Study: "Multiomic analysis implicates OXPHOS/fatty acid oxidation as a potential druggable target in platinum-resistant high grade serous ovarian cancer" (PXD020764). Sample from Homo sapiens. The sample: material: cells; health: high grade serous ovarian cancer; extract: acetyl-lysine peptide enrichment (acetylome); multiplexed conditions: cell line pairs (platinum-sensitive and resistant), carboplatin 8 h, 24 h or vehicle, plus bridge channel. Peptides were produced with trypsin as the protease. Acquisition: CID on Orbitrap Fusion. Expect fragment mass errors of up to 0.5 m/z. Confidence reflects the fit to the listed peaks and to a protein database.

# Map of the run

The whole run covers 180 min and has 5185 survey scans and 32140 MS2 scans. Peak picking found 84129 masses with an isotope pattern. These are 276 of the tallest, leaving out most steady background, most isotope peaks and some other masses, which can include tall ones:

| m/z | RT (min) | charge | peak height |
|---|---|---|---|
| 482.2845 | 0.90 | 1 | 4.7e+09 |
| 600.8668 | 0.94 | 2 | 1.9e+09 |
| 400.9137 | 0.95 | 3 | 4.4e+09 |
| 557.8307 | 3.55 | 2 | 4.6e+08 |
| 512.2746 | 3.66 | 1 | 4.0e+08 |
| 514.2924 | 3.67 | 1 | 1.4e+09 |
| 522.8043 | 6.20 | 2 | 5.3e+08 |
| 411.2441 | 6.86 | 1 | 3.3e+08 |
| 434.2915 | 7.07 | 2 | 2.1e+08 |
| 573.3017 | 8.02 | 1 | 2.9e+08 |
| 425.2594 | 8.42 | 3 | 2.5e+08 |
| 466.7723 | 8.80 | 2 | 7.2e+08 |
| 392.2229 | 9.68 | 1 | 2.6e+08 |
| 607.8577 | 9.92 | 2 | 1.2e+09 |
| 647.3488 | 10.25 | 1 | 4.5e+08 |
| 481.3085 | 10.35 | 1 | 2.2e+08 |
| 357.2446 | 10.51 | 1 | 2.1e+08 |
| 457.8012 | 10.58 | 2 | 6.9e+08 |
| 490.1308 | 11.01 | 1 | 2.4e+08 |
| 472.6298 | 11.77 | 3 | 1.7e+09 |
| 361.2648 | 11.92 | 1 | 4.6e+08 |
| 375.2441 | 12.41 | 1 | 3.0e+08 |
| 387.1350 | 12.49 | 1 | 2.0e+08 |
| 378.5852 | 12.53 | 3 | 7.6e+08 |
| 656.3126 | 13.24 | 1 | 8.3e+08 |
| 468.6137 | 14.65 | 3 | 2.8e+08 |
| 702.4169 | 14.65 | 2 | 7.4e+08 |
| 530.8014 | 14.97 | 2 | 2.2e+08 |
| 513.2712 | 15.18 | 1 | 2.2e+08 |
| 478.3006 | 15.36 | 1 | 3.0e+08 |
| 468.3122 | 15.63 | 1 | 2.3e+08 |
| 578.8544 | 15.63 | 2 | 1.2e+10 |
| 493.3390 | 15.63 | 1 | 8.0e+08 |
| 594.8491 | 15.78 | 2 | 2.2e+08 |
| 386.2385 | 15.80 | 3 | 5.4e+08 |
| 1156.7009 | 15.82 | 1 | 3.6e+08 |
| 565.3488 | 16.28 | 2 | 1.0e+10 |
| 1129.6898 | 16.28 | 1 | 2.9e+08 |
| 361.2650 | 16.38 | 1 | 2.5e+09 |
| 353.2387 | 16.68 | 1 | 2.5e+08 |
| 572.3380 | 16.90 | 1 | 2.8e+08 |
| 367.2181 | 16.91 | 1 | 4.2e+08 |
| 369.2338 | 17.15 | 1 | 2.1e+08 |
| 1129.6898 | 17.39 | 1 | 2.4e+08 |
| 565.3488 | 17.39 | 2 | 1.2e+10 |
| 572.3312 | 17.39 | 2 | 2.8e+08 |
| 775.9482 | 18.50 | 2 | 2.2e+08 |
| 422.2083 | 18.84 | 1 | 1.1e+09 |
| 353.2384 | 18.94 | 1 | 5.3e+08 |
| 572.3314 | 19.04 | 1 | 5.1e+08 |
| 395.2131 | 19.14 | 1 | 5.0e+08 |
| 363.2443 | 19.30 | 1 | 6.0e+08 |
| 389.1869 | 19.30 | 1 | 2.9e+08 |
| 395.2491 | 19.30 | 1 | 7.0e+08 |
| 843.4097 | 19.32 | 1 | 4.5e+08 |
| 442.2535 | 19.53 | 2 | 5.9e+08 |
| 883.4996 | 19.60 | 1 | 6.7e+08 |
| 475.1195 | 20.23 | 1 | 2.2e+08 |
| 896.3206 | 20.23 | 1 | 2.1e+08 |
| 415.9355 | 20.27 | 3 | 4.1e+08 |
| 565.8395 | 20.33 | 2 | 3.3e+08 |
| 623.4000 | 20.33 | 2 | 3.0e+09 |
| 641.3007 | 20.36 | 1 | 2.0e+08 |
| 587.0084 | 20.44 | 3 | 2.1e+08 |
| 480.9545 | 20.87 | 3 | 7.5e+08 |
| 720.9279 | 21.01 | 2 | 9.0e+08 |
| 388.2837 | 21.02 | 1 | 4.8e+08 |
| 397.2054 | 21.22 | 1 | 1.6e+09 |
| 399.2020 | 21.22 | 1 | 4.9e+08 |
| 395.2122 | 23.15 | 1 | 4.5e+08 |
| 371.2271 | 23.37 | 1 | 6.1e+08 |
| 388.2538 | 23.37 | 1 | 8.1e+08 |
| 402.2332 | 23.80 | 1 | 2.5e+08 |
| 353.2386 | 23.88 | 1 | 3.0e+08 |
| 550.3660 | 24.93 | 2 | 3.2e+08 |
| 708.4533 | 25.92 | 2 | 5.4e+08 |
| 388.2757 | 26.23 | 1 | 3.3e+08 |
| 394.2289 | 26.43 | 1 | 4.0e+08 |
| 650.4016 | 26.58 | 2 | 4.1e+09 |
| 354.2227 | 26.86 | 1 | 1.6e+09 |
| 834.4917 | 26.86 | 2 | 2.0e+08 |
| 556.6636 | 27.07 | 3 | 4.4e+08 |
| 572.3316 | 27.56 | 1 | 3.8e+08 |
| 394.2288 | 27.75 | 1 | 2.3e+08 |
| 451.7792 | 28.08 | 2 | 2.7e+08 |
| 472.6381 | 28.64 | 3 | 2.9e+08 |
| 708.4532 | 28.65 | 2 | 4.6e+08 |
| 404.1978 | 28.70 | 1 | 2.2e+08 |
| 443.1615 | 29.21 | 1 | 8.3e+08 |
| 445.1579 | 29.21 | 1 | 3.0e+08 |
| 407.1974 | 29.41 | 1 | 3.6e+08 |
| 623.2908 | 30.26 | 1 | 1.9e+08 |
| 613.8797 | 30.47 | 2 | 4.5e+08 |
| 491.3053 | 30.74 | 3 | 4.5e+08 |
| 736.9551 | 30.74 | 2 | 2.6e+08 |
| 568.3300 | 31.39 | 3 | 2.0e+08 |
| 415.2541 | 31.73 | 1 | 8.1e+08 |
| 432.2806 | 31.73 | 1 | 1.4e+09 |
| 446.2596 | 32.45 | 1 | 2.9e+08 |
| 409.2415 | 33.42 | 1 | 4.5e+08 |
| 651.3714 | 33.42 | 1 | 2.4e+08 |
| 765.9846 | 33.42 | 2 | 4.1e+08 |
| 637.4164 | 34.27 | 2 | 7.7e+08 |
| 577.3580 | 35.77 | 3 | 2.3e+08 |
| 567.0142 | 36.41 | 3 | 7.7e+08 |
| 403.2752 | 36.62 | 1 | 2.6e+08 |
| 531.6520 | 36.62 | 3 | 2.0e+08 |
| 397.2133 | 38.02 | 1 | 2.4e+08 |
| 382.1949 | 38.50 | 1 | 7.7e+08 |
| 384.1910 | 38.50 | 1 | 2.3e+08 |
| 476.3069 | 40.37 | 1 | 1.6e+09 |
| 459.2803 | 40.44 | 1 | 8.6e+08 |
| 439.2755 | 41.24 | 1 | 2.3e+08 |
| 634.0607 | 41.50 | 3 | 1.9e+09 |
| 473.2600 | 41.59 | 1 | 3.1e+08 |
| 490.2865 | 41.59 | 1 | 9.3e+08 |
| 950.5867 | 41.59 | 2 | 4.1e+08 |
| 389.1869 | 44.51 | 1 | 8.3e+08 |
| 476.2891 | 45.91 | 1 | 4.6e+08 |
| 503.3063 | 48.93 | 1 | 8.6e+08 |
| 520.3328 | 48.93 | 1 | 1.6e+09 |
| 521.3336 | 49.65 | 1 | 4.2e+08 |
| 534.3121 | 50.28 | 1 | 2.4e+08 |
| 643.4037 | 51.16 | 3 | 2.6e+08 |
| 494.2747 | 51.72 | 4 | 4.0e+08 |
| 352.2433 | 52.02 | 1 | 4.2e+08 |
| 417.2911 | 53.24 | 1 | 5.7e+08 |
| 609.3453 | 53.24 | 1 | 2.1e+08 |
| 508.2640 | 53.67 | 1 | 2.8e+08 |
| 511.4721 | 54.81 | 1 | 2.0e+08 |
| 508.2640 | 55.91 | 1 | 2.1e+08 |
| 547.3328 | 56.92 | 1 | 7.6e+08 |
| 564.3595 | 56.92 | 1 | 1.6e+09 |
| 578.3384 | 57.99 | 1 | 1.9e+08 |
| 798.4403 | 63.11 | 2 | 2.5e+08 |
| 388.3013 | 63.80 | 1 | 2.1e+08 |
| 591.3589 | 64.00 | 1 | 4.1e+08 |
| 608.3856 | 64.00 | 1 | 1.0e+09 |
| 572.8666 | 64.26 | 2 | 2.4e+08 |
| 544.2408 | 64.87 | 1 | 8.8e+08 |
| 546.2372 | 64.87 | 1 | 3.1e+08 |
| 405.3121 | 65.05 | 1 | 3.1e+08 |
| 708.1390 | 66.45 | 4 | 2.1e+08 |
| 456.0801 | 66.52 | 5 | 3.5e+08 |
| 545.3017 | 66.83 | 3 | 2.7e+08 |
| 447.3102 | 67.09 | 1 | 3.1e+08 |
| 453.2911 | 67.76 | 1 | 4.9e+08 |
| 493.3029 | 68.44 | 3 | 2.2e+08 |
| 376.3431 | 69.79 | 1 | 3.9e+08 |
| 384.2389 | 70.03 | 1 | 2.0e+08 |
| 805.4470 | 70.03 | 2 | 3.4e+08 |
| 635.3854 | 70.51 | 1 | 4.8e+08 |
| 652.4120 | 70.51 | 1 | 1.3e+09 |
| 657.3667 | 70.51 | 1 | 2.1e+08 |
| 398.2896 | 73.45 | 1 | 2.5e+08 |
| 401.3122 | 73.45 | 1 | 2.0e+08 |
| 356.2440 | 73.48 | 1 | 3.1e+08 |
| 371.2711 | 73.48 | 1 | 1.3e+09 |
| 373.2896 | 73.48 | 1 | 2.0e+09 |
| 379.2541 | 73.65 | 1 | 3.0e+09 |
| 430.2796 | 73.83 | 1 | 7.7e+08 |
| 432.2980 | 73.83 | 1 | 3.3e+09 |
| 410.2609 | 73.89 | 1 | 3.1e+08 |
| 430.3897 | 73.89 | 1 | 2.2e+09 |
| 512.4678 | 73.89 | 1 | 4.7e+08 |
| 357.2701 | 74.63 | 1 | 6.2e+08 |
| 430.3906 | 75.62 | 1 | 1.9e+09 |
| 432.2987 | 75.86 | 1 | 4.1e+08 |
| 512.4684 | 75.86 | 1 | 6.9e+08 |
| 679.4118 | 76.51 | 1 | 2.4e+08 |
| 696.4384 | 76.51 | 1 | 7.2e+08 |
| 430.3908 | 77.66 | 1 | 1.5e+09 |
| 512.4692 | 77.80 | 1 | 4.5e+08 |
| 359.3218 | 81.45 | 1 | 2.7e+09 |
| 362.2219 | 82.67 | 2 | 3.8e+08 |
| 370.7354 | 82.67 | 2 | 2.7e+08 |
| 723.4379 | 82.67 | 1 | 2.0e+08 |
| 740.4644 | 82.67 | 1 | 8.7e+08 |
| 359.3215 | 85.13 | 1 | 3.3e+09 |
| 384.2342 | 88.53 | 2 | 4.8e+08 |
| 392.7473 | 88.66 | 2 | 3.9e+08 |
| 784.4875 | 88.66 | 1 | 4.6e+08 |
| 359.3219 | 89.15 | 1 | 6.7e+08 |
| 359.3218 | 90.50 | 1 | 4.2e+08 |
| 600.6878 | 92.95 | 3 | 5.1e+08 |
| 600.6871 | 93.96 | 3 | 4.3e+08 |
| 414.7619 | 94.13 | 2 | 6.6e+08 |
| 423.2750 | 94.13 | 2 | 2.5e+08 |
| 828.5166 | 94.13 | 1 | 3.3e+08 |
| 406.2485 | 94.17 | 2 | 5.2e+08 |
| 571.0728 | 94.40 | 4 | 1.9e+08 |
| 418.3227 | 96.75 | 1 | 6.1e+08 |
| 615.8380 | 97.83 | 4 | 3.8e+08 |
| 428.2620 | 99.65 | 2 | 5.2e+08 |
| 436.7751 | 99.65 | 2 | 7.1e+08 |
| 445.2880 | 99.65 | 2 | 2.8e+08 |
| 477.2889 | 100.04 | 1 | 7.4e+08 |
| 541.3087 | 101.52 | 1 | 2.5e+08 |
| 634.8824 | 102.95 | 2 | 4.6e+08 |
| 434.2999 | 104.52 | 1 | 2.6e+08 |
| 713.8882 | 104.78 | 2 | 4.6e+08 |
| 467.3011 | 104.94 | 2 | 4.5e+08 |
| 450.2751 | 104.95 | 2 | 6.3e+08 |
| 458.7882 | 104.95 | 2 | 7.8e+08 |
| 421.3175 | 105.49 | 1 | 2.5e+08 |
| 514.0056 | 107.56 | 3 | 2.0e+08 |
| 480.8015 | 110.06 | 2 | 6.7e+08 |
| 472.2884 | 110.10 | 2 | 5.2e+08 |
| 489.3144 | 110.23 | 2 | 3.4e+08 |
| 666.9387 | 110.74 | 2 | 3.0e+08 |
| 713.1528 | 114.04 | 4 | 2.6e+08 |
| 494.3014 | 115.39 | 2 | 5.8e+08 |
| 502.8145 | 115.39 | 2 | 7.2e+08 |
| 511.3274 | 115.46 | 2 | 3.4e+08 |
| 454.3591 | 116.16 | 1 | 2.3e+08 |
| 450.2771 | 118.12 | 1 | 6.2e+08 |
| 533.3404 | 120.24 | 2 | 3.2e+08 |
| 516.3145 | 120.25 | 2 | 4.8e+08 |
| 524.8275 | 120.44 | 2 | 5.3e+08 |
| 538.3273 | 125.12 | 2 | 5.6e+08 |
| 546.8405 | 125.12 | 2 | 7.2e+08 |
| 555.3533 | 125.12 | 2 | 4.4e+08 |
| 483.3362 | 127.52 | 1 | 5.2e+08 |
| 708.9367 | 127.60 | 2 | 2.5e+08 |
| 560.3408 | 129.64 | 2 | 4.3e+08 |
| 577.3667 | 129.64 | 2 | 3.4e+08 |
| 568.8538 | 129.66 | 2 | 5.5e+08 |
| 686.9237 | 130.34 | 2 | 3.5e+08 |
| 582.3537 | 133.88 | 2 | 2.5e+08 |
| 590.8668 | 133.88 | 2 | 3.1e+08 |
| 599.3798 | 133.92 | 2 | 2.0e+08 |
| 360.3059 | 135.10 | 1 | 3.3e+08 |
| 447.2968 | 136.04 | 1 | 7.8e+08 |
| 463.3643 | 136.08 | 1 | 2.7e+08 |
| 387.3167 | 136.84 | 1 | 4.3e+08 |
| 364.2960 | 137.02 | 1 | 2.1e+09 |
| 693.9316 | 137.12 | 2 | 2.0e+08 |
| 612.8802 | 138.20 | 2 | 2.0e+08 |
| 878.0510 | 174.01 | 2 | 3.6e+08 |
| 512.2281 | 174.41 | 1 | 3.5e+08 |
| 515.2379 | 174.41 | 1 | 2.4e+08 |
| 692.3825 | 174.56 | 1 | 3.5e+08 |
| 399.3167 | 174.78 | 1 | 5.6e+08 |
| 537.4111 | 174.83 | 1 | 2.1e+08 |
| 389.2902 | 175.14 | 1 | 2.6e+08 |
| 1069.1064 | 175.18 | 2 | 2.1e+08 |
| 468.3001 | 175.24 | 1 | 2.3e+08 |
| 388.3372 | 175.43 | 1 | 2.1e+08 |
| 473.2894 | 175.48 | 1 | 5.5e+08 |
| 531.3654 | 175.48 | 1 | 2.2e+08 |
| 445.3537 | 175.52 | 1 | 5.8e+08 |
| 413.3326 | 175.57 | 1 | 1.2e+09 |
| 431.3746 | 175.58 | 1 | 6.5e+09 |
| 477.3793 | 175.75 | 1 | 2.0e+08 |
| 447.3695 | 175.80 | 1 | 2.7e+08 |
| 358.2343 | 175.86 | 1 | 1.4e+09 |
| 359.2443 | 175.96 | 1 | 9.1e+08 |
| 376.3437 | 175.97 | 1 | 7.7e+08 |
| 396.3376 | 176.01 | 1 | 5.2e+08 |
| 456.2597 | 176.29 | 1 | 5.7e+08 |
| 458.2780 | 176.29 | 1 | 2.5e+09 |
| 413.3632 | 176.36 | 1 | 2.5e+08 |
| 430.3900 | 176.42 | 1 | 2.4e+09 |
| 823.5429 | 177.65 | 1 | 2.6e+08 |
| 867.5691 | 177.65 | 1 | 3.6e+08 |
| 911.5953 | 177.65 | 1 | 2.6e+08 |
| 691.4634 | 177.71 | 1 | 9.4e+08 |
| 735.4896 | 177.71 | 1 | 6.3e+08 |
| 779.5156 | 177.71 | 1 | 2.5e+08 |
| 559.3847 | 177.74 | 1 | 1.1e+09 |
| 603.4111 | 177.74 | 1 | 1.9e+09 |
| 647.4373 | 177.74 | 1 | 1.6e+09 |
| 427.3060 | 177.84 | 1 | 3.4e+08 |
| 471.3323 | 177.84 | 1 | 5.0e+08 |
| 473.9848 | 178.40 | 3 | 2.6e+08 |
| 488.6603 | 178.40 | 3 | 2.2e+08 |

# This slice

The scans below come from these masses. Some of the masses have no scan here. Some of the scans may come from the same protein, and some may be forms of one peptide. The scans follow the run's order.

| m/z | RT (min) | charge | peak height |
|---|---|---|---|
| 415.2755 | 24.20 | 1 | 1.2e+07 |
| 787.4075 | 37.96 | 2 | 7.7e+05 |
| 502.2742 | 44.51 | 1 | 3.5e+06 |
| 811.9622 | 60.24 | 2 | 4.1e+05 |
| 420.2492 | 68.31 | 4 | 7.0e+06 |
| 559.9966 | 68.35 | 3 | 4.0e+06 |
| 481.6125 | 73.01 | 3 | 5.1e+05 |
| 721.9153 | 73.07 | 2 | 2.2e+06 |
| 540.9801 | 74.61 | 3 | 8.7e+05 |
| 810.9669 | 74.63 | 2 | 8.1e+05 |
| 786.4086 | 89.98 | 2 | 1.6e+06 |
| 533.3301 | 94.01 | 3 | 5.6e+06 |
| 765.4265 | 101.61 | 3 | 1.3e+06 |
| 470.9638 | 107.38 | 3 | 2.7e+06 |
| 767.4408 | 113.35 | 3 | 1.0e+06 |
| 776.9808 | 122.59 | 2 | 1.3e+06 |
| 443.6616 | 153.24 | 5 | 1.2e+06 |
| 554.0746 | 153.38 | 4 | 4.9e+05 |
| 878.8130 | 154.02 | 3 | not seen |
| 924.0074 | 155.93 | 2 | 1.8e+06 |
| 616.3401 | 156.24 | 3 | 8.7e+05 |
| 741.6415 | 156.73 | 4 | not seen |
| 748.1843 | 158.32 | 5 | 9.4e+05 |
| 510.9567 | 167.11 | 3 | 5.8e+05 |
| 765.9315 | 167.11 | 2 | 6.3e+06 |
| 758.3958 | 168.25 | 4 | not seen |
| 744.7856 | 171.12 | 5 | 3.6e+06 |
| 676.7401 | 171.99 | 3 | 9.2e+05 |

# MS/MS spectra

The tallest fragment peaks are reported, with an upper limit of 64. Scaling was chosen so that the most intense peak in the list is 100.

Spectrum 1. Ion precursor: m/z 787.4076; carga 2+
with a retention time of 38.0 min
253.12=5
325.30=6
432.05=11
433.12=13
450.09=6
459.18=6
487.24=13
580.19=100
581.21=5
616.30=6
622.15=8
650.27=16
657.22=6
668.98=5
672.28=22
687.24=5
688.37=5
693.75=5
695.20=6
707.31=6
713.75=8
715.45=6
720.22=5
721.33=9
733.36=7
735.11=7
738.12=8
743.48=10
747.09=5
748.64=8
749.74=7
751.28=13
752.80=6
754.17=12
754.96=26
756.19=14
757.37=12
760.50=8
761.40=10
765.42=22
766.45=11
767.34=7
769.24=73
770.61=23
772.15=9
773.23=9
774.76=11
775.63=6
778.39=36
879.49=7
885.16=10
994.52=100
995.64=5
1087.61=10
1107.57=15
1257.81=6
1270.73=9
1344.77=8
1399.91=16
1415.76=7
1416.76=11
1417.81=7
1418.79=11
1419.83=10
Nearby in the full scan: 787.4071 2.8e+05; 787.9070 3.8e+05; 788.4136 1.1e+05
Matched peaks: {"y(3)-NH3+": 450.09, "a(2)+": 459.18, "b(2)+": 487.24, "y(4)+": 580.19, "y(4)+ M+1": 581.21, "a(3)+": 622.15, "b(3)+": 650.27, "y(5)+": 695.20, "b(4)-H2O+": 760.50, "b(4)-NH3+": 761.40, "b(5)+": 879.49, "b(6)+": 994.52, "b(6)+ M+1": 995.64, "y(8)+": 1087.61, "b(7)+": 1107.57, "b(8)+": 1270.73}
Suggested sequence: (tmt)-SK(ac)YQTDLYER, 99%
Source protein: Peptidyl-prolyl cis-trans isomerase-like 4 (PPIL4, Q8WUA2)

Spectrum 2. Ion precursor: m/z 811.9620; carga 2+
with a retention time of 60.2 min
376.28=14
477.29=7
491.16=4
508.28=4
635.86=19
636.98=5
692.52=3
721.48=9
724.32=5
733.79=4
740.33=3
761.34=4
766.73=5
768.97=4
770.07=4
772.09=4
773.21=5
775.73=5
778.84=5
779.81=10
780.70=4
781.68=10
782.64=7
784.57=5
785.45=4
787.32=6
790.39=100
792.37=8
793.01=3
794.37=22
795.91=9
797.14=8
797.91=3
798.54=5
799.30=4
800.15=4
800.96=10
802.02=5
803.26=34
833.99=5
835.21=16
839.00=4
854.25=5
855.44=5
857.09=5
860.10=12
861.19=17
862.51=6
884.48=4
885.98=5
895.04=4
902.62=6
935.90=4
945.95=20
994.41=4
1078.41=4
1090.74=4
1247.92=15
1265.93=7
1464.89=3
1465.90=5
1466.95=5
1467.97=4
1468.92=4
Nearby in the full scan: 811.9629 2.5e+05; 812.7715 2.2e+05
Matched peaks: {"y(1)+": 376.28, "a(2)+": 477.29, "y(4)+": 721.48, "parent-H2O++": 803.26, "b(5)-H2O+": 884.48, "b(5)+": 902.62, "b(8)+": 1247.92}
Suggested sequence: (tmt)-QFNK(ac)LTEDK(tmt), 99%
Source protein: Transcription intermediary factor 1-beta (TRIM28, Q13263)

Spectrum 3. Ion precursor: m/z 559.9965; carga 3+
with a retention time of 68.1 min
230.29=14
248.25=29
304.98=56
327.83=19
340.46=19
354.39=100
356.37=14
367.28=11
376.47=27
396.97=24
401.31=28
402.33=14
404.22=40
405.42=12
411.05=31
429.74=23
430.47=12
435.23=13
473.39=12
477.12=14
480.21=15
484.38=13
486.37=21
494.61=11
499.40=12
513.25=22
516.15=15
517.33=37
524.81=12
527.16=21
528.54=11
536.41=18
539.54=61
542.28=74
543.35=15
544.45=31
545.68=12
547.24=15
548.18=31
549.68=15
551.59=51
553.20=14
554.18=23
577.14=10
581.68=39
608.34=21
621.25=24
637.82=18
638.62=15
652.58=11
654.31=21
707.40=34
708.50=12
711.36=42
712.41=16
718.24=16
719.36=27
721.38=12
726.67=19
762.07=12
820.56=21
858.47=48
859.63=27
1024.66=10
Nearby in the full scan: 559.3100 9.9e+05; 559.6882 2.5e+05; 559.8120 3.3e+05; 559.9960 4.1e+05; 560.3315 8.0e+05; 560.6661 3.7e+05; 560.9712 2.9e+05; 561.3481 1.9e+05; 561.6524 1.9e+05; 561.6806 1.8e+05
Matched peaks: {"b(3)++": 304.98, "y(6)++": 327.83, "b(4)++": 354.39, "y(7)++": 356.37, "b(1)+": 367.28, "y(4)+": 404.22, "b(5)++": 411.05, "y(8)++": 429.74, "b(2)+": 480.21, "b(6)++": 484.38, "y(9)++": 486.37, "y(5)+": 517.33, "parent-H2O+++": 554.18, "b(8)++": 581.68, "b(3)+": 608.34, "b(9)++": 637.82, "y(6)+": 654.31, "b(4)+": 707.40, "b(4)+ M+1": 708.50, "y(7)+": 711.36, "y(7)+ M+1": 712.41, "b(5)+": 820.56, "y(8)+": 858.47, "y(8)+ M+1": 859.63, "b(7)+": 1024.66}
Suggested sequence: (tmt)-HLQVIFGHLAASR, 99%
Source protein: Ubiquitin carboxyl-terminal hydrolase 9X (USP9X, Q93008)

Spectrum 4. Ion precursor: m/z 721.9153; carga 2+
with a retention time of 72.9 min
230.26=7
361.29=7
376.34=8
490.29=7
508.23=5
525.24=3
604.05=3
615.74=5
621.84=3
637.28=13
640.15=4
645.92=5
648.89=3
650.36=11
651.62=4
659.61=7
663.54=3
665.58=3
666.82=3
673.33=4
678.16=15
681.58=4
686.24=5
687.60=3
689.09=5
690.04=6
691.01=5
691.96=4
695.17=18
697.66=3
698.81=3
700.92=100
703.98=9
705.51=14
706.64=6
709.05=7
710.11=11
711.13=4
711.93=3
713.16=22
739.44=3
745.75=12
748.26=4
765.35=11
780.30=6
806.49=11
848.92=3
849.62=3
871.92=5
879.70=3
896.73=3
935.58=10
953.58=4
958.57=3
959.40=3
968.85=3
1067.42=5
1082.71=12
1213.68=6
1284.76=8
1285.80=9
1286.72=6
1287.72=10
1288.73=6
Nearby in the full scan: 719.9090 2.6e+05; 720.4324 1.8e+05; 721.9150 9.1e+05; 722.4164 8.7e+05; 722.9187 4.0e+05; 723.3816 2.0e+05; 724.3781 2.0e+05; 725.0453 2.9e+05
Matched peaks: {"b(1)+": 361.29, "y(1)+": 376.34, "b(2)+": 508.23, "y(3)+": 637.28, "a(3)+": 650.36, "b(3)+": 678.16, "parent-H2O++": 713.16, "y(4)+": 765.35, "b(4)+": 806.49, "y(5)+": 935.58, "b(5)+": 953.58, "y(6)+": 1082.71}
Suggested sequence: (tmt)-MFK(ac)QFNK(tmt), 99%
Source protein: Transcription intermediary factor 1-beta (TRIM28, Q13263)

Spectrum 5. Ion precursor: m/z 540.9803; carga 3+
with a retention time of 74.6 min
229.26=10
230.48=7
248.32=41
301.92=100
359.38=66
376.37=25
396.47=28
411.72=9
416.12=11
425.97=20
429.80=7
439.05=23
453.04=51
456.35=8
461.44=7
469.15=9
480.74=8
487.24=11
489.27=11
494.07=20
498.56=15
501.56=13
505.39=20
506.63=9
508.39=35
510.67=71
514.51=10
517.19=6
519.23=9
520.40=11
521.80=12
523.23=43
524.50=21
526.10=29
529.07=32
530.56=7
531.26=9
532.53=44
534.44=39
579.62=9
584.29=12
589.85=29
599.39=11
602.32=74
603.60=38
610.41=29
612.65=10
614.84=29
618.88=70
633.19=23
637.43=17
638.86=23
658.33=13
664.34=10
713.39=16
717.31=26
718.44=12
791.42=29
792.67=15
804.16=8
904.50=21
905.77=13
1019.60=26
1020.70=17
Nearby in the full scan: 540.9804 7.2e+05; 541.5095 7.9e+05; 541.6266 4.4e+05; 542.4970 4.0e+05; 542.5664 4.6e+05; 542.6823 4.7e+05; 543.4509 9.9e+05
Matched peaks: {"y(3)++": 301.92, "y(4)++": 359.38, "y(1)+": 376.37, "b(4)++": 396.47, "b(5)++": 453.04, "y(2)-H2O+": 487.24, "y(2)+": 505.39, "b(6)++": 510.67, "y(3)-H2O+": 584.29, "y(3)+": 602.32, "y(4)+": 717.31, "y(4)+ M+1": 718.44, "b(4)+": 791.42, "b(5)+": 904.50, "b(6)+": 1019.60, "b(6)+ M+1": 1020.70}
Suggested sequence: (tmt)-LYDK(ac)IDPEK(tmt), 98%
Source protein: Acyl carrier protein, mitochondrial (NDUFAB1, O14561)

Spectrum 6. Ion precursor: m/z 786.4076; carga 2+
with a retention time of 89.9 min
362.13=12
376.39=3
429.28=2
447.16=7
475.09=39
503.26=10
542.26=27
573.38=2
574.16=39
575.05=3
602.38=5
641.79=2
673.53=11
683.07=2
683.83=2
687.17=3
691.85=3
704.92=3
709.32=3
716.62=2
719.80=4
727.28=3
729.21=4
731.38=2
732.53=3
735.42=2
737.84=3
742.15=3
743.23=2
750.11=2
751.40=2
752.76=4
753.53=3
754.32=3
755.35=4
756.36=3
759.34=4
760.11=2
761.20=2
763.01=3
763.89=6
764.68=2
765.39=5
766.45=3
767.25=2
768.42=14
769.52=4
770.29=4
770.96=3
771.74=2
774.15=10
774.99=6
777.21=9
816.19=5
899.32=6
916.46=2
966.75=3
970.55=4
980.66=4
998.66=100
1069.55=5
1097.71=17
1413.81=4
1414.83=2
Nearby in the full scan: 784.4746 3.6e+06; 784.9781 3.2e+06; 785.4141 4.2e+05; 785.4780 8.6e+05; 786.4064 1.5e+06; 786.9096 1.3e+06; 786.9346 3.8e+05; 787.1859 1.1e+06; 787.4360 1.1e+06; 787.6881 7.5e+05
Matched peaks: {"b(3)+": 362.13, "y(3)-NH3+": 429.28, "a(4)+": 447.16, "b(4)+": 475.09, "y(4)+": 503.26, "b(5)+": 574.16, "b(5)+ M+1": 575.05, "y(5)+": 602.38, "y(6)+": 673.53, "b(7)-H2O+ or y(7)-H2O+": 768.42, "parent-H2O++": 777.21, "b(8)+": 899.32, "b(9)+": 970.55, "y(9)-H2O+": 980.66, "y(9)+": 998.66, "b(10)+": 1069.55, "y(10)+": 1097.71}
Suggested sequence: (ac)-M(ox)DGIVPDIAVGTK(ac)R, 99%
Source protein: Polypyrimidine tract-binding protein 1 (PTBP1, P26599)

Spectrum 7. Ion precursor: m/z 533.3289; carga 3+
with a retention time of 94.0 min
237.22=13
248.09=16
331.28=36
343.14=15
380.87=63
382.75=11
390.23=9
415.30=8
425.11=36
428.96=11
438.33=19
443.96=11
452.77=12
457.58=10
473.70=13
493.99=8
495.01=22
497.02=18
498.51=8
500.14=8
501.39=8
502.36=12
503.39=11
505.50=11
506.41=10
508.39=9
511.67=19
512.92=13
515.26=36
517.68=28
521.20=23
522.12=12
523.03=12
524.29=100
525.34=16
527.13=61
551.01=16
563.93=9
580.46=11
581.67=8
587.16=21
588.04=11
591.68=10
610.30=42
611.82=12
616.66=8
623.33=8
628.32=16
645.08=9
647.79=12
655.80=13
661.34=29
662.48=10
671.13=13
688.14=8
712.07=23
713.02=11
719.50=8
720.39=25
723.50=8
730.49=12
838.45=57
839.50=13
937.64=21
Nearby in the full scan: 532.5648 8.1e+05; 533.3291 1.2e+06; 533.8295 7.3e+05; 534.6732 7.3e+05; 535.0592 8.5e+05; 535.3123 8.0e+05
Matched peaks: {"y(5)++": 331.28, "b(1)+": 343.14, "y(6)++": 380.87, "y(3)+": 425.11, "y(7)++": 438.33, "y(4)+": 524.29, "y(4)+ M+1": 525.34, "parent-H2O+++": 527.13, "b(4)+": 610.30, "y(11)++": 628.32, "b(10)++": 655.80, "y(5)+": 661.34, "y(5)+ M+1": 662.48, "b(5)+": 723.50, "b(6)+": 838.45, "b(6)+ M+1": 839.50}
Suggested sequence: (tmt)-LPGLIDVHVHLR, 99%
Source protein: Multifunctional protein CAD (CAD, P27708)

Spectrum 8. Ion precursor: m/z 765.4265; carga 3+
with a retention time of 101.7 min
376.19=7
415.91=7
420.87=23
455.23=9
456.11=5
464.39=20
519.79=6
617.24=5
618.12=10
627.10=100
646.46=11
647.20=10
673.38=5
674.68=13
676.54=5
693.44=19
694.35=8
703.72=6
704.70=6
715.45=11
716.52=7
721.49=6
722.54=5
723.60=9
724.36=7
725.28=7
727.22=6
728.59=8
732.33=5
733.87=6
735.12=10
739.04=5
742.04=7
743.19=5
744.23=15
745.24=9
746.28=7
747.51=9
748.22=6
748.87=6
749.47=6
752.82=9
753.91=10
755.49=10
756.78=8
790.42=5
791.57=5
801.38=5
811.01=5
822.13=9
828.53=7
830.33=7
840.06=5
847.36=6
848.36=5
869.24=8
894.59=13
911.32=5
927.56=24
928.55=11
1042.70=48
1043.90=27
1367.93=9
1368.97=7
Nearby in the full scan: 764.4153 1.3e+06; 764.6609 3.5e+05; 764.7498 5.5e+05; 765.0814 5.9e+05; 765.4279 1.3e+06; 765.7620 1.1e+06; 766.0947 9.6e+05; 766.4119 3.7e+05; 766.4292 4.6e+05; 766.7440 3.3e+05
Matched peaks: {"y(5)++": 415.91, "b(6)++ or y(6)++": 464.39, "y(9)-H2O++": 618.12, "y(9)++": 627.10, "y(4)+": 693.44, "y(4)+ M+1": 694.35, "b(4)+": 715.45, "b(4)+ M+1": 716.52, "y(11)++": 733.87, "y(12)++": 790.42, "b(5)+": 828.53, "b(14)++": 894.59, "y(6)+ or b(6)+": 927.56, "b(7)+": 1042.70, "b(7)+ M+1": 1043.90, "b(10)+ or y(10)+": 1367.93}
Suggested sequence: (tmt)-ALK(ac)MIVDPVEPHGEMK(tmt), 99%
Source protein: Transcription intermediary factor 1-beta (TRIM28, Q13263)

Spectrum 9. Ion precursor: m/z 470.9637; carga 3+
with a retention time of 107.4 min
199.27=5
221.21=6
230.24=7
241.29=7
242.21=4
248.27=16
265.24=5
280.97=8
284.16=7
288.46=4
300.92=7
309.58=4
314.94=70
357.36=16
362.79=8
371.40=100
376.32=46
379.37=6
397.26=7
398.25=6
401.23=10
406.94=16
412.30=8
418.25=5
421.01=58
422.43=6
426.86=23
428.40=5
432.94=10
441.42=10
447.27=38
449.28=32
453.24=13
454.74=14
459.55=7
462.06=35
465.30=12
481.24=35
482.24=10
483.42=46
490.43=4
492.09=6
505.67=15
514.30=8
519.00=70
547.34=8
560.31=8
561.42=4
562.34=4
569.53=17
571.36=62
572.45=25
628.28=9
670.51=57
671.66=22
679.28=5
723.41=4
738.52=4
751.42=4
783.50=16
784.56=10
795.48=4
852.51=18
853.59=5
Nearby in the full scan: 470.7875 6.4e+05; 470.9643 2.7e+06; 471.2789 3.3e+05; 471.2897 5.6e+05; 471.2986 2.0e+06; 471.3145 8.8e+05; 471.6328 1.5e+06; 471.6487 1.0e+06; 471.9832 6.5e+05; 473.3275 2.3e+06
Matched peaks: {"b(3)++": 314.94, "b(4)++": 371.40, "y(3)+": 401.23, "b(5)++": 421.01, "b(6)++": 449.28, "a(2)+": 453.24, "parent-H2O+++": 465.30, "b(2)+": 481.24, "b(2)+ M+1": 482.24, "b(7)++": 505.67, "y(4)+": 514.30, "b(8)++": 562.34, "y(5)+": 571.36, "y(5)+ M+1": 572.45, "b(3)+": 628.28, "y(6)+": 670.51, "y(6)+ M+1": 671.66, "b(4)-H2O+": 723.41, "y(7)+": 783.50, "y(7)+ M+1": 784.56}
Suggested sequence: (tmt)-NHFLVGLLLR, 99%
Source protein: Dedicator of cytokinesis protein 9 (DOCK9, Q9BZ29)

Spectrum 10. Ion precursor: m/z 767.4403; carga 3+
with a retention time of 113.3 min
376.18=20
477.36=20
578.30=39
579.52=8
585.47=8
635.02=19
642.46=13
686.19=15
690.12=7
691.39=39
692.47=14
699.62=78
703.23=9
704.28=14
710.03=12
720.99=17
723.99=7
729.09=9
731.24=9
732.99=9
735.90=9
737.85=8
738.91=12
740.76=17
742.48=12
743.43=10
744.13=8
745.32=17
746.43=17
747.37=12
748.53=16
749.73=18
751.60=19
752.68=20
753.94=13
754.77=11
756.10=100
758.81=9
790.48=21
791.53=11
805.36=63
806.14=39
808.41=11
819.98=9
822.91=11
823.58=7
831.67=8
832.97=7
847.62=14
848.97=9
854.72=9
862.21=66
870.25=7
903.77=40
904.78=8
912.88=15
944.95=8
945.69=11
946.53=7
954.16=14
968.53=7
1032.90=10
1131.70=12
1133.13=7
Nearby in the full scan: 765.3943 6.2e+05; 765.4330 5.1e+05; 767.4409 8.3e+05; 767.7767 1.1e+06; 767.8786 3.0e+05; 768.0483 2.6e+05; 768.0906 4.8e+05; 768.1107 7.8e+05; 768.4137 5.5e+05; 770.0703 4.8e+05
Matched peaks: {"y(1)+": 376.18, "y(2)+": 477.36, "y(3)+": 578.30, "y(8)++": 585.47, "b(8)++": 635.02, "y(4)+": 691.39, "y(4)+ M+1": 692.47, "b(9)++": 699.62, "b(10)++": 756.10, "y(5)+": 790.48, "y(5)+ M+1": 791.53, "b(11)++": 805.36, "b(12)++": 862.21, "b(14)-H2O++": 954.16, "b(6)+": 968.53, "b(7)+": 1131.70}
Suggested sequence: (tmt)-QPEWVVYHELVLTTK(tmt), 99%
Source protein: ATP-dependent RNA helicase DHX8 (DHX8, Q14562)

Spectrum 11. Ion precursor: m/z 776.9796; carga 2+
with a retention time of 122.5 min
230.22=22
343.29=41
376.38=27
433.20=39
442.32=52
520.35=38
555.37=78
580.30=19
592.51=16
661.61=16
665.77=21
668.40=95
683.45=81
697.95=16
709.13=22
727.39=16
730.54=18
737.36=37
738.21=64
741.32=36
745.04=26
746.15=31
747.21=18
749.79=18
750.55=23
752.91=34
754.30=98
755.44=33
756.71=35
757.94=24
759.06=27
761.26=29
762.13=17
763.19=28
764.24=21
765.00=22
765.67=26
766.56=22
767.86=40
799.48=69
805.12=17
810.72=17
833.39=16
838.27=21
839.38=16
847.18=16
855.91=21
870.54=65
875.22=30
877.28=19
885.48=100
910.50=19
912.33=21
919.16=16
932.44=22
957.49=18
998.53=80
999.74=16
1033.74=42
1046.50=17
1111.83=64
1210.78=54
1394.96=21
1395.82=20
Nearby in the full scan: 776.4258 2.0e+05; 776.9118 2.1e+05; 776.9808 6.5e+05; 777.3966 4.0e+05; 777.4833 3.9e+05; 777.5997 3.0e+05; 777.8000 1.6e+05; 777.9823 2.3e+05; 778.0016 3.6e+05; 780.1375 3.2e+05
Matched peaks: {"b(1)+": 343.29, "y(1)+": 376.38, "y(2)+": 433.20, "b(2)+": 442.32, "y(3)+": 520.35, "b(3)+": 555.37, "b(4)+": 668.40, "y(4)+": 683.45, "y(5)+": 754.30, "y(5)+ M+1": 755.44, "parent-H2O++": 767.86, "b(5)+": 799.48, "b(6)+": 870.54, "y(6)+": 885.48, "y(7)+": 998.53, "b(7)+": 1033.74, "y(8)+": 1111.83, "y(9)+": 1210.78}
Suggested sequence: (tmt)-IVLLMAYSGK(tmt), 99%
Source protein: Pseudouridylate synthase 1 homolog (PUS1, Q9Y606)

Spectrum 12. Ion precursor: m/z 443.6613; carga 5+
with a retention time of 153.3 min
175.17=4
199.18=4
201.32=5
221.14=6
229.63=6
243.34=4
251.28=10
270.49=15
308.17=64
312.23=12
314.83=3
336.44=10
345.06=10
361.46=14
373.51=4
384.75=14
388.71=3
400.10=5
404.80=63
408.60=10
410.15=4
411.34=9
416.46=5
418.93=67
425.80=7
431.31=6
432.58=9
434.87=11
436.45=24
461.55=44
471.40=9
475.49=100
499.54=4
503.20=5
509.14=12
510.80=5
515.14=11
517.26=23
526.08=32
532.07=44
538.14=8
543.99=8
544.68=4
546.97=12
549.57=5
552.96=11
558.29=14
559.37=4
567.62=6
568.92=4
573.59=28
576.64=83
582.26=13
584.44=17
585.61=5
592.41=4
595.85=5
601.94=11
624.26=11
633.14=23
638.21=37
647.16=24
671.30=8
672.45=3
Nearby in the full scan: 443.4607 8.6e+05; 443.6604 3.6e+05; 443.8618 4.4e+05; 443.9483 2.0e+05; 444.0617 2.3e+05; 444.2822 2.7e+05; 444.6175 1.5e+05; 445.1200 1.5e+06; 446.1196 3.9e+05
Matched peaks: {"y(1)+": 175.17, "y(2)+": 312.23, "y(5)++": 336.44, "b(5)++": 361.46, "y(9)+++": 384.75, "y(6)++": 404.80, "y(3)+": 411.34, "b(6)++": 418.93, "y(7)++": 461.55, "b(3)+": 471.40, "b(7)++": 475.49, "y(8)++": 526.08, "b(8)++": 532.07, "b(13)+++": 552.96, "y(4)+": 558.29, "y(4)+ M+1": 559.37, "b(9)-H2O++": 573.59, "y(9)++": 576.64, "b(4)+": 584.44, "b(4)+ M+1": 585.61, "b(14)+++": 601.94, "y(10)++": 633.14, "b(10)++": 647.16, "y(5)+": 671.30, "y(5)+ M+1": 672.45}
Suggested sequence: (tmt)-GLALHDILTEIHLFVHR via the M+1 peak, 99%
Source protein: Replication factor C subunit 5 (RFC5, P40937)

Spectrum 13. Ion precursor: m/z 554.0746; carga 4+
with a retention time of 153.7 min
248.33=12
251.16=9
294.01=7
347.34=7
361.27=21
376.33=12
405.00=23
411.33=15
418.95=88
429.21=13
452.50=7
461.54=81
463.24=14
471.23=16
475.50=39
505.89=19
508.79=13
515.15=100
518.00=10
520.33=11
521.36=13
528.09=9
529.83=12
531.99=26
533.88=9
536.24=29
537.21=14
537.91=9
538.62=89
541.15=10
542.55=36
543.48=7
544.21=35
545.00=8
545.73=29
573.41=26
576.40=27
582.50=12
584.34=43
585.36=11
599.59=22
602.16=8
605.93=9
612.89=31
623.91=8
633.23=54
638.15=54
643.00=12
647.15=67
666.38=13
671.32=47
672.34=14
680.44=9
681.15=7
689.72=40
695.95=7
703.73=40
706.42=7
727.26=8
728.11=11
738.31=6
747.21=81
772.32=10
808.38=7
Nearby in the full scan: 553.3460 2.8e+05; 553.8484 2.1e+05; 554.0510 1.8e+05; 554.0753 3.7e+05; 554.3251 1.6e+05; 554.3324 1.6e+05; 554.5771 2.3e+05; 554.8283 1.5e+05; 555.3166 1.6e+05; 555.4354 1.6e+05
Matched peaks: {"b(5)++": 361.27, "y(3)+": 411.33, "b(6)++": 418.95, "y(7)++": 461.54, "b(3)+": 471.23, "b(7)++": 475.50, "b(12)+++": 515.15, "b(8)++": 531.99, "y(13)+++": 544.21, "y(9)++": 576.40, "b(9)++": 582.50, "b(4)+": 584.34, "b(4)+ M+1": 585.36, "y(10)++": 633.23, "b(10)++": 647.15, "y(5)+": 671.32, "y(5)+ M+1": 672.34, "y(11)++": 689.72, "b(11)++": 703.73, "y(12)++": 747.21, "b(12)++": 772.32, "y(6)+": 808.38}
Suggested sequence: (tmt)-GLALHDILTEIHLFVHR, 99%
Source protein: Replication factor C subunit 5 (RFC5, P40937)

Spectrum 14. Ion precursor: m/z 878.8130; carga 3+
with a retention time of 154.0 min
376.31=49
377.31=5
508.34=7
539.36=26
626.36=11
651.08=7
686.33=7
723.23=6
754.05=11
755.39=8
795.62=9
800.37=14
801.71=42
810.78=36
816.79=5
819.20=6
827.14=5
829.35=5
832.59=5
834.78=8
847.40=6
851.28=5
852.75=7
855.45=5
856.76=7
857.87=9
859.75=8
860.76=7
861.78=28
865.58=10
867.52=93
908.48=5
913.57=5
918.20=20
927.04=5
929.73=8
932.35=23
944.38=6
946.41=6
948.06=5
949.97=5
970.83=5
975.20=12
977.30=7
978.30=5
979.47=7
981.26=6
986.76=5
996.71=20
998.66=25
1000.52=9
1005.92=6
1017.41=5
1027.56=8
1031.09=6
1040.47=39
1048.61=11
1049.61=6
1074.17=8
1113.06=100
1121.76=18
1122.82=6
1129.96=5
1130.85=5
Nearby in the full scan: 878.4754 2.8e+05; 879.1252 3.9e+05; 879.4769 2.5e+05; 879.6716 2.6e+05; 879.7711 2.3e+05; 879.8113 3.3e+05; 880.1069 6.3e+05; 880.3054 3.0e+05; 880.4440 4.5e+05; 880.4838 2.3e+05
Matched peaks: {"y(1)+": 376.31, "y(2)+": 539.36, "b(9)++": 651.08, "y(3)+": 686.33, "y(11)++": 754.05, "b(12)-H2O++": 795.62, "y(4)+": 800.37, "y(12)++": 810.78, "b(13)++": 861.78, "y(13)-H2O++": 865.58, "y(5)+": 913.57, "b(14)++": 918.20, "b(15)++": 975.20, "b(6)-NH3+": 998.66, "y(6)+": 1027.56, "b(16)++": 1048.61}
Suggested sequence: (tmt)-FFHLIQLGDGSYNLNFYK(tmt), 99%
Source protein: Dedicator of cytokinesis protein 9 (DOCK9, Q9BZ29)

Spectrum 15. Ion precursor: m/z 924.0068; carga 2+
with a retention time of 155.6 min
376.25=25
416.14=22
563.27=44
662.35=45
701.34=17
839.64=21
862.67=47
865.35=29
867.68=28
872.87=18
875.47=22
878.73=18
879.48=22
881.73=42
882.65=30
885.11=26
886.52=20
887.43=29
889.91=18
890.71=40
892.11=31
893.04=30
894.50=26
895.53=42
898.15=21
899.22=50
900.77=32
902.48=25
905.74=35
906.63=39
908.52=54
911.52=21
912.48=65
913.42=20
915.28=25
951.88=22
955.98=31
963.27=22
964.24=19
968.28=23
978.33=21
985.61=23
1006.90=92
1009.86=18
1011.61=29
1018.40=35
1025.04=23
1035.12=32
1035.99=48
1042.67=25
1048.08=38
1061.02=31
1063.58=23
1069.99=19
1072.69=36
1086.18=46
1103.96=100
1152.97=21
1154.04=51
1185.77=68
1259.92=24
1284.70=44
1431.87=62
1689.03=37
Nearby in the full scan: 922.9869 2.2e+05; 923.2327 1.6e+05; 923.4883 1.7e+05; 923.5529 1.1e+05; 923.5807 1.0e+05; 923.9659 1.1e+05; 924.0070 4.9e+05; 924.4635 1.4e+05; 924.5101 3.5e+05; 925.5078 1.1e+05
Matched peaks: {"b(1)+": 416.14, "b(2)+": 563.27, "b(3)+": 662.35, "y(5)+": 701.34, "b(5)+": 862.67, "parent-H2O++": 915.28, "y(8)+": 985.61, "y(9)+": 1072.69, "y(10)+": 1185.77, "b(9)+": 1259.92, "y(11)+": 1284.70, "y(12)+": 1431.87}
Suggested sequence: (tmt)-WFVLSNGLLSYYR, 99%
Source protein: Oxysterol-binding protein 1 (OSBP, P22059)

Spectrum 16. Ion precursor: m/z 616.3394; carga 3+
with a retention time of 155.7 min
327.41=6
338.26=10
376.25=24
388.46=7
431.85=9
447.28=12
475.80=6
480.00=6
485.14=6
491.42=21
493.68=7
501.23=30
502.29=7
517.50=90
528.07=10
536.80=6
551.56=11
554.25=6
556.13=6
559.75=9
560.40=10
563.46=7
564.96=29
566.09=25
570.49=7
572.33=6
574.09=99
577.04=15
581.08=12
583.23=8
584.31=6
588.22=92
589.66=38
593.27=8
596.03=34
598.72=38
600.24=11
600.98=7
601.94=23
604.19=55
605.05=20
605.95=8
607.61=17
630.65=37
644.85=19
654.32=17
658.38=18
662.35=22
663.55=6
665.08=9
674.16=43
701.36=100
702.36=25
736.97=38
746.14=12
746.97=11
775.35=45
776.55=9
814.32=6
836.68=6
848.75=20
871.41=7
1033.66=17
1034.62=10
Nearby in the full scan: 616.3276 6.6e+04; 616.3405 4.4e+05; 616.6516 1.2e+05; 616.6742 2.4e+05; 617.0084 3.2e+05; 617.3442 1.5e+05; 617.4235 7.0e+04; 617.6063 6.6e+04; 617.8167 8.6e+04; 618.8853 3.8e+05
Matched peaks: {"y(2)+": 338.26, "y(8)++": 493.68, "y(3)+": 501.23, "y(3)+ M+1": 502.29, "b(7)++": 517.50, "y(9)++": 536.80, "b(8)-H2O++": 564.96, "b(8)++": 574.09, "y(4)+": 588.22, "y(10)++": 593.27, "b(9)++": 630.65, "b(3)+": 662.35, "b(10)-H2O++": 665.08, "b(10)++": 674.16, "y(5)+": 701.36, "y(5)+ M+1": 702.36, "b(4)+": 775.35, "b(4)+ M+1": 776.55, "y(6)+": 814.32, "y(7)+": 871.41, "b(7)+": 1033.66, "b(7)+ M+1": 1034.62}
Suggested sequence: (tmt)-WFVLSNGLLSYYR, 99%
Source protein: Oxysterol-binding protein 1 (OSBP, P22059)

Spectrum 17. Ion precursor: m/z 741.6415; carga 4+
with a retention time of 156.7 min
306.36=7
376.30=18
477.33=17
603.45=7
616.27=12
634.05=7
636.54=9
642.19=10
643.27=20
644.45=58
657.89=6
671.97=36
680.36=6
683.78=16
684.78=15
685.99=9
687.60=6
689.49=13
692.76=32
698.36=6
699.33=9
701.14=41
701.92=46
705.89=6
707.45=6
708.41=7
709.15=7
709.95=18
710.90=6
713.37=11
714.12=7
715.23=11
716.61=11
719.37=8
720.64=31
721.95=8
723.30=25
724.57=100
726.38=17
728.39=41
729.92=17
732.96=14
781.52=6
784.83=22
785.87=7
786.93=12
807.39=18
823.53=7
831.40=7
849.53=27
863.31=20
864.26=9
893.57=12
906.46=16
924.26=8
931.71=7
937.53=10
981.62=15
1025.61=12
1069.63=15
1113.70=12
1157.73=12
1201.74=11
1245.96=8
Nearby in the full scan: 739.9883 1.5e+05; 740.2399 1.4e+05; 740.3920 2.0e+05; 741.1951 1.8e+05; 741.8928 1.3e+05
Matched peaks: {"y(1)+": 376.30, "y(2)+": 477.33, "y(9)++": 634.05, "b(8)++": 636.54, "b(9)++": 671.97, "y(10)-H2O++": 689.49, "y(4)+": 692.76, "y(10)++": 698.36, "b(10)-H2O++": 719.37, "b(10)++": 728.39, "b(4)-NH3+": 781.52, "b(11)++": 784.83, "y(5)+": 807.39, "b(12)++": 849.53, "b(5)-H2O+": 893.57, "b(13)++": 906.46, "y(6)-NH3+": 937.53, "b(7)+": 1157.73}
Suggested sequence: (tmt)-NHMWIFVNALIENPTFDSQTK(tmt), 99%
Source protein: DNA topoisomerase 2-alpha (TOP2A, P11388)

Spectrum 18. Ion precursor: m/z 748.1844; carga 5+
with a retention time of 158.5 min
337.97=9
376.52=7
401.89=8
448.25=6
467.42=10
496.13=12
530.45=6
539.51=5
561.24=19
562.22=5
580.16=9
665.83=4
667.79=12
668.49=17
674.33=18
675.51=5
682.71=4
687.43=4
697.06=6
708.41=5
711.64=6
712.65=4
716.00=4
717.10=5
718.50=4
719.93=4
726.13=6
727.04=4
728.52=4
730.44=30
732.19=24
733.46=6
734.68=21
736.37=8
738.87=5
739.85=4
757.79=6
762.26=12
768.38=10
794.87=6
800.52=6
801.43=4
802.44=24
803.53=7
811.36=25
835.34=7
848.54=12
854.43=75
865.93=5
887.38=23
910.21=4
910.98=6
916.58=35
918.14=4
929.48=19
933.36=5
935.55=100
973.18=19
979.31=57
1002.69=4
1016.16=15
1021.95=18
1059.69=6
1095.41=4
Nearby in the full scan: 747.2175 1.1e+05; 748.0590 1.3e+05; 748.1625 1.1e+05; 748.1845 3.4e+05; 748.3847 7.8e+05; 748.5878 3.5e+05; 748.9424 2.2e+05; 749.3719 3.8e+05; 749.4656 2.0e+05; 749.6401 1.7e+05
Matched peaks: {"b(5)++": 401.89, "b(2)+": 448.25, "b(6)++": 467.42, "b(3)+": 561.24, "b(4)+": 674.33, "b(4)+ M+1": 675.51, "y(20)+++": 768.38, "b(5)+": 802.44, "b(5)+ M+1": 803.53, "y(21)+++": 811.36, "y(23)+++": 887.38, "y(24)+++ or b(6)-NH3+": 916.58, "b(6)+": 933.36, "y(25)+++": 935.55, "y(26)+++": 979.31, "y(17)++": 1002.69}
Suggested sequence: (tmt)-M(ox)ALIQMGSVEEAVQALIDLHNHDLGENHHLR via the M+1 peak, 80%
Source protein: Polypyrimidine tract-binding protein 1 (PTBP1, P26599), if the peptide is right

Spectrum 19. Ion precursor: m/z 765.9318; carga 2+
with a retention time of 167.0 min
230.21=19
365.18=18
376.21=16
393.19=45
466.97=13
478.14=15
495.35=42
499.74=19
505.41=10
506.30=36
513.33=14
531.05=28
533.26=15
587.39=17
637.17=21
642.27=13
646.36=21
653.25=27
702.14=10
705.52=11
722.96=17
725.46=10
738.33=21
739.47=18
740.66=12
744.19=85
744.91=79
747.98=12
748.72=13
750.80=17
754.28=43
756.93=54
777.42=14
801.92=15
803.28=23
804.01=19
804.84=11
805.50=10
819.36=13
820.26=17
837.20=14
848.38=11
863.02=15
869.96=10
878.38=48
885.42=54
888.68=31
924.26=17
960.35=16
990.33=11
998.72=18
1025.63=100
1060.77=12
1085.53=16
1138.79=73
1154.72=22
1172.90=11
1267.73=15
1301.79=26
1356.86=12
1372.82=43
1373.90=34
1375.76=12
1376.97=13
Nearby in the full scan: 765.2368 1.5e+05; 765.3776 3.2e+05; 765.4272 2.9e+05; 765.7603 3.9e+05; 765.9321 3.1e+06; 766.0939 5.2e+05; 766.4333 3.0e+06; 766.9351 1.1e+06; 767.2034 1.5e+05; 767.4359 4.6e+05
Matched peaks: {"a(1)+": 365.18, "b(1)+": 393.19, "a(2)+": 478.14, "b(2)+": 506.30, "y(9)++": 513.33, "y(5)+": 533.26, "y(6)+": 646.36, "b(3)+": 653.25, "b(4)+": 754.28, "parent-H2O++": 756.93, "y(7)+": 777.42, "y(8)+": 878.38, "b(5)+": 885.42, "b(6)+": 998.72, "y(9)+": 1025.63, "b(7)+": 1085.53, "y(10)+": 1138.79, "b(8)-H2O+": 1154.72, "b(9)-H2O+": 1267.73, "b(10)+": 1356.86}
Suggested sequence: (tmt)-YIFTMLSSLAR, 99%
Source protein: DNA topoisomerase 2-alpha (TOP2A, P11388)

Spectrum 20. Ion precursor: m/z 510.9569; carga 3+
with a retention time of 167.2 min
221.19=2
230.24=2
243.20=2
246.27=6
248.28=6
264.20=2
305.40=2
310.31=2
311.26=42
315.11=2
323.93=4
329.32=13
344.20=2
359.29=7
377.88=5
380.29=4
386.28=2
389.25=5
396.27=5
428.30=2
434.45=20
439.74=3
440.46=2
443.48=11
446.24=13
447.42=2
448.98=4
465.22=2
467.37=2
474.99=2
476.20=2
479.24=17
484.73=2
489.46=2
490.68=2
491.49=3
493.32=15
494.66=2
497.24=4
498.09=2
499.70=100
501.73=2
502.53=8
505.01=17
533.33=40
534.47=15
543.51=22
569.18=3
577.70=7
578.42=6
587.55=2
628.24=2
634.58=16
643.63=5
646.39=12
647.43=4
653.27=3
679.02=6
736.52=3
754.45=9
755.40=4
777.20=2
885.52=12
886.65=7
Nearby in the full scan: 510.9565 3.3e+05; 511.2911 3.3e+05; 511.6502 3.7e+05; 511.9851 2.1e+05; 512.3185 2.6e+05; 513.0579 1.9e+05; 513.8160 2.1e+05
The same neutral mass as scan 19, at another charge and at about the same time. The peaks in common include that scan's b(4)+, b(5)+, y(5)+ and y(6)+.
Matched peaks: {"y(2)+": 246.27, "y(6)++": 323.93, "y(3)+": 359.29, "y(7)++": 389.25, "b(5)-H2O++": 434.45, "y(8)++": 439.74, "b(5)++": 443.48, "y(4)+": 446.24, "y(4)+ M+1": 447.42, "b(6)++": 499.70, "y(5)+": 533.33, "y(5)+ M+1": 534.47, "b(7)++": 543.51, "b(9)-H2O++": 634.58, "y(6)+": 646.39, "y(6)+ M+1": 647.43, "b(10)++": 679.02, "b(4)-H2O+": 736.52, "b(4)+": 754.45, "b(4)+ M+1": 755.40, "b(5)+": 885.52, "b(5)+ M+1": 886.65}
Suggested sequence: (tmt)-YIFTMLSSLAR, 99%
Source protein: DNA topoisomerase 2-alpha (TOP2A, P11388)

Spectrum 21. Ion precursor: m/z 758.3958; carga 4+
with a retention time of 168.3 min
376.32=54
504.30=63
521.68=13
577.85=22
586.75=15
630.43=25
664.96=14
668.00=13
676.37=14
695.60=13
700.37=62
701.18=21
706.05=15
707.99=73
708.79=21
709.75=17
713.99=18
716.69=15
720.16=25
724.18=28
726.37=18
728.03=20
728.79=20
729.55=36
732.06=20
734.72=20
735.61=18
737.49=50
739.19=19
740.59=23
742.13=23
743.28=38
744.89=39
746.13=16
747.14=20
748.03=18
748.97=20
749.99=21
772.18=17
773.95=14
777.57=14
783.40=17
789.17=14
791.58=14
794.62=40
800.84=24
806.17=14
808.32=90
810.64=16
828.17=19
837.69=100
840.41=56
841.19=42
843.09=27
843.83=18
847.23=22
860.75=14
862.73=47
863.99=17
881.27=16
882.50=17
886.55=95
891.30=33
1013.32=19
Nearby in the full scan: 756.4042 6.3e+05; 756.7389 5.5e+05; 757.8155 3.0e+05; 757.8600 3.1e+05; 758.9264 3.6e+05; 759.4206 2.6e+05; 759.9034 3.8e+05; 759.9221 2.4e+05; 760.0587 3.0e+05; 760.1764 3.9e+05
Matched peaks: nothing assigned
Suggested sequence: unknown

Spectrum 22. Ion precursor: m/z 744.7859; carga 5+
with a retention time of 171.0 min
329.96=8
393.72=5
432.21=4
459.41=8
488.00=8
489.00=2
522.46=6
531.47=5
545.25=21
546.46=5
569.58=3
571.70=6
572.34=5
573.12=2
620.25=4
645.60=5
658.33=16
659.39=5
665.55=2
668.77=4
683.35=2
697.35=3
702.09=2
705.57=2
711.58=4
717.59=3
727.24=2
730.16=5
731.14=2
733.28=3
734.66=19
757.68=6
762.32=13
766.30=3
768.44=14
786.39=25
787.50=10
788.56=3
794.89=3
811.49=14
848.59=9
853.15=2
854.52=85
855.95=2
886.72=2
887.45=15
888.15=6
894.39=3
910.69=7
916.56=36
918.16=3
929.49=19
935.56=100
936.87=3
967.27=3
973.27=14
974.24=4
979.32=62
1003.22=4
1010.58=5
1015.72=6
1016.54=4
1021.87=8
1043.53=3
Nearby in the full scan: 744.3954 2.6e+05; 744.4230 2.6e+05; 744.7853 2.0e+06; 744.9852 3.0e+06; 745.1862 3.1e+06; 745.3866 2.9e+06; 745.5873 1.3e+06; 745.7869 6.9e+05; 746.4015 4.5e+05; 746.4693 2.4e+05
Matched peaks: {"b(2)+": 432.21, "b(7)++ or y(8)++": 488.00, "b(3)+": 545.25, "b(4)+": 658.33, "b(4)+ M+1": 659.39, "b(5)-H2O+ or y(20)+++": 768.44, "b(5)+": 786.39, "b(5)+ M+1": 787.50, "y(23)+++": 887.45, "y(24)+++": 916.56, "y(25)+++": 935.56, "y(27)+++": 1021.87, "b(8)-H2O+": 1043.53}
Suggested sequence: (tmt)-MALIQMGSVEEAVQALIDLHNHDLGENHHLR, 99%
Source protein: Polypyrimidine tract-binding protein 1 (PTBP1, P26599)

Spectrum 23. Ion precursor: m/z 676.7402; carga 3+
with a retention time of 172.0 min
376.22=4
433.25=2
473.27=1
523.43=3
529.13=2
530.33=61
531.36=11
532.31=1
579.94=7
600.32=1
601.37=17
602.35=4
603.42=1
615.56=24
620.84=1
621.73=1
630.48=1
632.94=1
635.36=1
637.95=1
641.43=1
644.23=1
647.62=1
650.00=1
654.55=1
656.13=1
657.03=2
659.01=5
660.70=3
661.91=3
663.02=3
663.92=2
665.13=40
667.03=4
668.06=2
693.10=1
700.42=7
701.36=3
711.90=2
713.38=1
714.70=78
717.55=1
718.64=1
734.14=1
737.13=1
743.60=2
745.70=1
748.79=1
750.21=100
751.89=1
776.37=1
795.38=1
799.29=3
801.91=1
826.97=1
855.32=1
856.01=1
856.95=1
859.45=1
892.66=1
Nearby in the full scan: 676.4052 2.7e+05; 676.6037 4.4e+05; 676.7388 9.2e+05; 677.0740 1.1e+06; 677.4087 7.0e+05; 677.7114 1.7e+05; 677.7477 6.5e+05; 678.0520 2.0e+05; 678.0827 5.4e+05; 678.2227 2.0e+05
Matched peaks: {"y(1)+": 376.22, "b(7)++": 523.43, "y(3)+": 530.33, "y(3)+ M+1": 531.36, "b(8)++": 579.94, "y(4)+": 601.37, "y(4)+ M+1": 602.35, "b(9)++": 615.56, "b(10)++": 665.13, "y(5)+": 700.42, "y(5)+ M+1": 701.36, "y(12)-H2O++": 711.90, "b(11)++": 714.70, "b(12)++": 750.21}
Suggested sequence: (tmt)-TAWSALWLAVVAPGK(tmt), 99%
Source protein: SUN domain-containing protein 1 (SUN1, O94901)

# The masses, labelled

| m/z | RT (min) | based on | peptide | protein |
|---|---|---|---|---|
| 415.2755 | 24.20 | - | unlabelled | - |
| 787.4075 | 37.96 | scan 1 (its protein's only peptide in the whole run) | (tmt)-SK(ac)YQTDLYER | PPIL4 (rests on one peptide) |
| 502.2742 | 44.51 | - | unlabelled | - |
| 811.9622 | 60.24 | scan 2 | (tmt)-QFNK(ac)LTEDK(tmt) | TRIM28 |
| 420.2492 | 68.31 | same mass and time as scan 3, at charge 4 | (tmt)-HLQVIFGHLAASR | USP9X |
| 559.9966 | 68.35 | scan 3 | (tmt)-HLQVIFGHLAASR | USP9X |
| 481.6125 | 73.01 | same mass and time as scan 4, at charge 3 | (tmt)-MFK(ac)QFNK(tmt) | TRIM28 |
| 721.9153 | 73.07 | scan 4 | (tmt)-MFK(ac)QFNK(tmt) | TRIM28 |
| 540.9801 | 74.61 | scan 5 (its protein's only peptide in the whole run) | (tmt)-LYDK(ac)IDPEK(tmt) | NDUFAB1 (rests on one peptide) |
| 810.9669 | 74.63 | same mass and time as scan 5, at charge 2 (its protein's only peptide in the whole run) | (tmt)-LYDK(ac)IDPEK(tmt) | NDUFAB1 (rests on one peptide) |
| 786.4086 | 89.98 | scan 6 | (ac)-M(ox)DGIVPDIAVGTK(ac)R | PTBP1 |
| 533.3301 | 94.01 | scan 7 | (tmt)-LPGLIDVHVHLR | CAD |
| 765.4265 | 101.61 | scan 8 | (tmt)-ALK(ac)MIVDPVEPHGEMK(tmt) | TRIM28 |
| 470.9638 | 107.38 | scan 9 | (tmt)-NHFLVGLLLR | DOCK9 |
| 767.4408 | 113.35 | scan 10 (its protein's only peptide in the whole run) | (tmt)-QPEWVVYHELVLTTK(tmt) | DHX8 (rests on one peptide) |
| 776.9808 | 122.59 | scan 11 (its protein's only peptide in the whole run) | (tmt)-IVLLMAYSGK(tmt) | PUS1 (rests on one peptide) |
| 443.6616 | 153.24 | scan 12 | (tmt)-GLALHDILTEIHLFVHR via the M+1 peak | RFC5 |
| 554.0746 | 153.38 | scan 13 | (tmt)-GLALHDILTEIHLFVHR | RFC5 |
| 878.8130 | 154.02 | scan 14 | (tmt)-FFHLIQLGDGSYNLNFYK(tmt) | DOCK9 |
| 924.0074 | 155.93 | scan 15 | (tmt)-WFVLSNGLLSYYR | OSBP |
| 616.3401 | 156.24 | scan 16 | (tmt)-WFVLSNGLLSYYR | OSBP |
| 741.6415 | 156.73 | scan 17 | (tmt)-NHMWIFVNALIENPTFDSQTK(tmt) | TOP2A |
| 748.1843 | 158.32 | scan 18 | (tmt)-M(ox)ALIQMGSVEEAVQALIDLHNHDLGENHHLR via the M+1 peak (uncertain) | PTBP1, if the peptide is right |
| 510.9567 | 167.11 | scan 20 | (tmt)-YIFTMLSSLAR | TOP2A |
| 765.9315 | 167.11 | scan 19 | (tmt)-YIFTMLSSLAR | TOP2A |
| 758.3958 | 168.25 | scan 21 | unlabelled | - |
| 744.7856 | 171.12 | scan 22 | (tmt)-MALIQMGSVEEAVQALIDLHNHDLGENHHLR | PTBP1 |
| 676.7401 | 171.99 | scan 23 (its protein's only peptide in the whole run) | (tmt)-TAWSALWLAVVAPGK(tmt) | SUN1 (rests on one peptide) |

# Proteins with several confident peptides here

- Scans 2, 4 and 8: 3 peptides of Transcription intermediary factor 1-beta (TRIM28, Q13263). These scans cover residues 375-390 and 768-779 of its 835 residues.
- Scans 6 and 22: 2 peptides of Polypyrimidine tract-binding protein 1 (PTBP1, P26599). These scans cover residues 1-14 and 519-549 of its 557 residues. Scan 18 may belong here too.
- Scans 9 and 14: 2 peptides of Dedicator of cytokinesis protein 9 (DOCK9, Q9BZ29). These scans cover residues 201-218 and 1111-1120 of its 2069 residues.
- Scans 17, 19 and 20: 2 peptides of DNA topoisomerase 2-alpha (TOP2A, P11388). These scans cover residues 358-378 and 805-815 of its 1531 residues.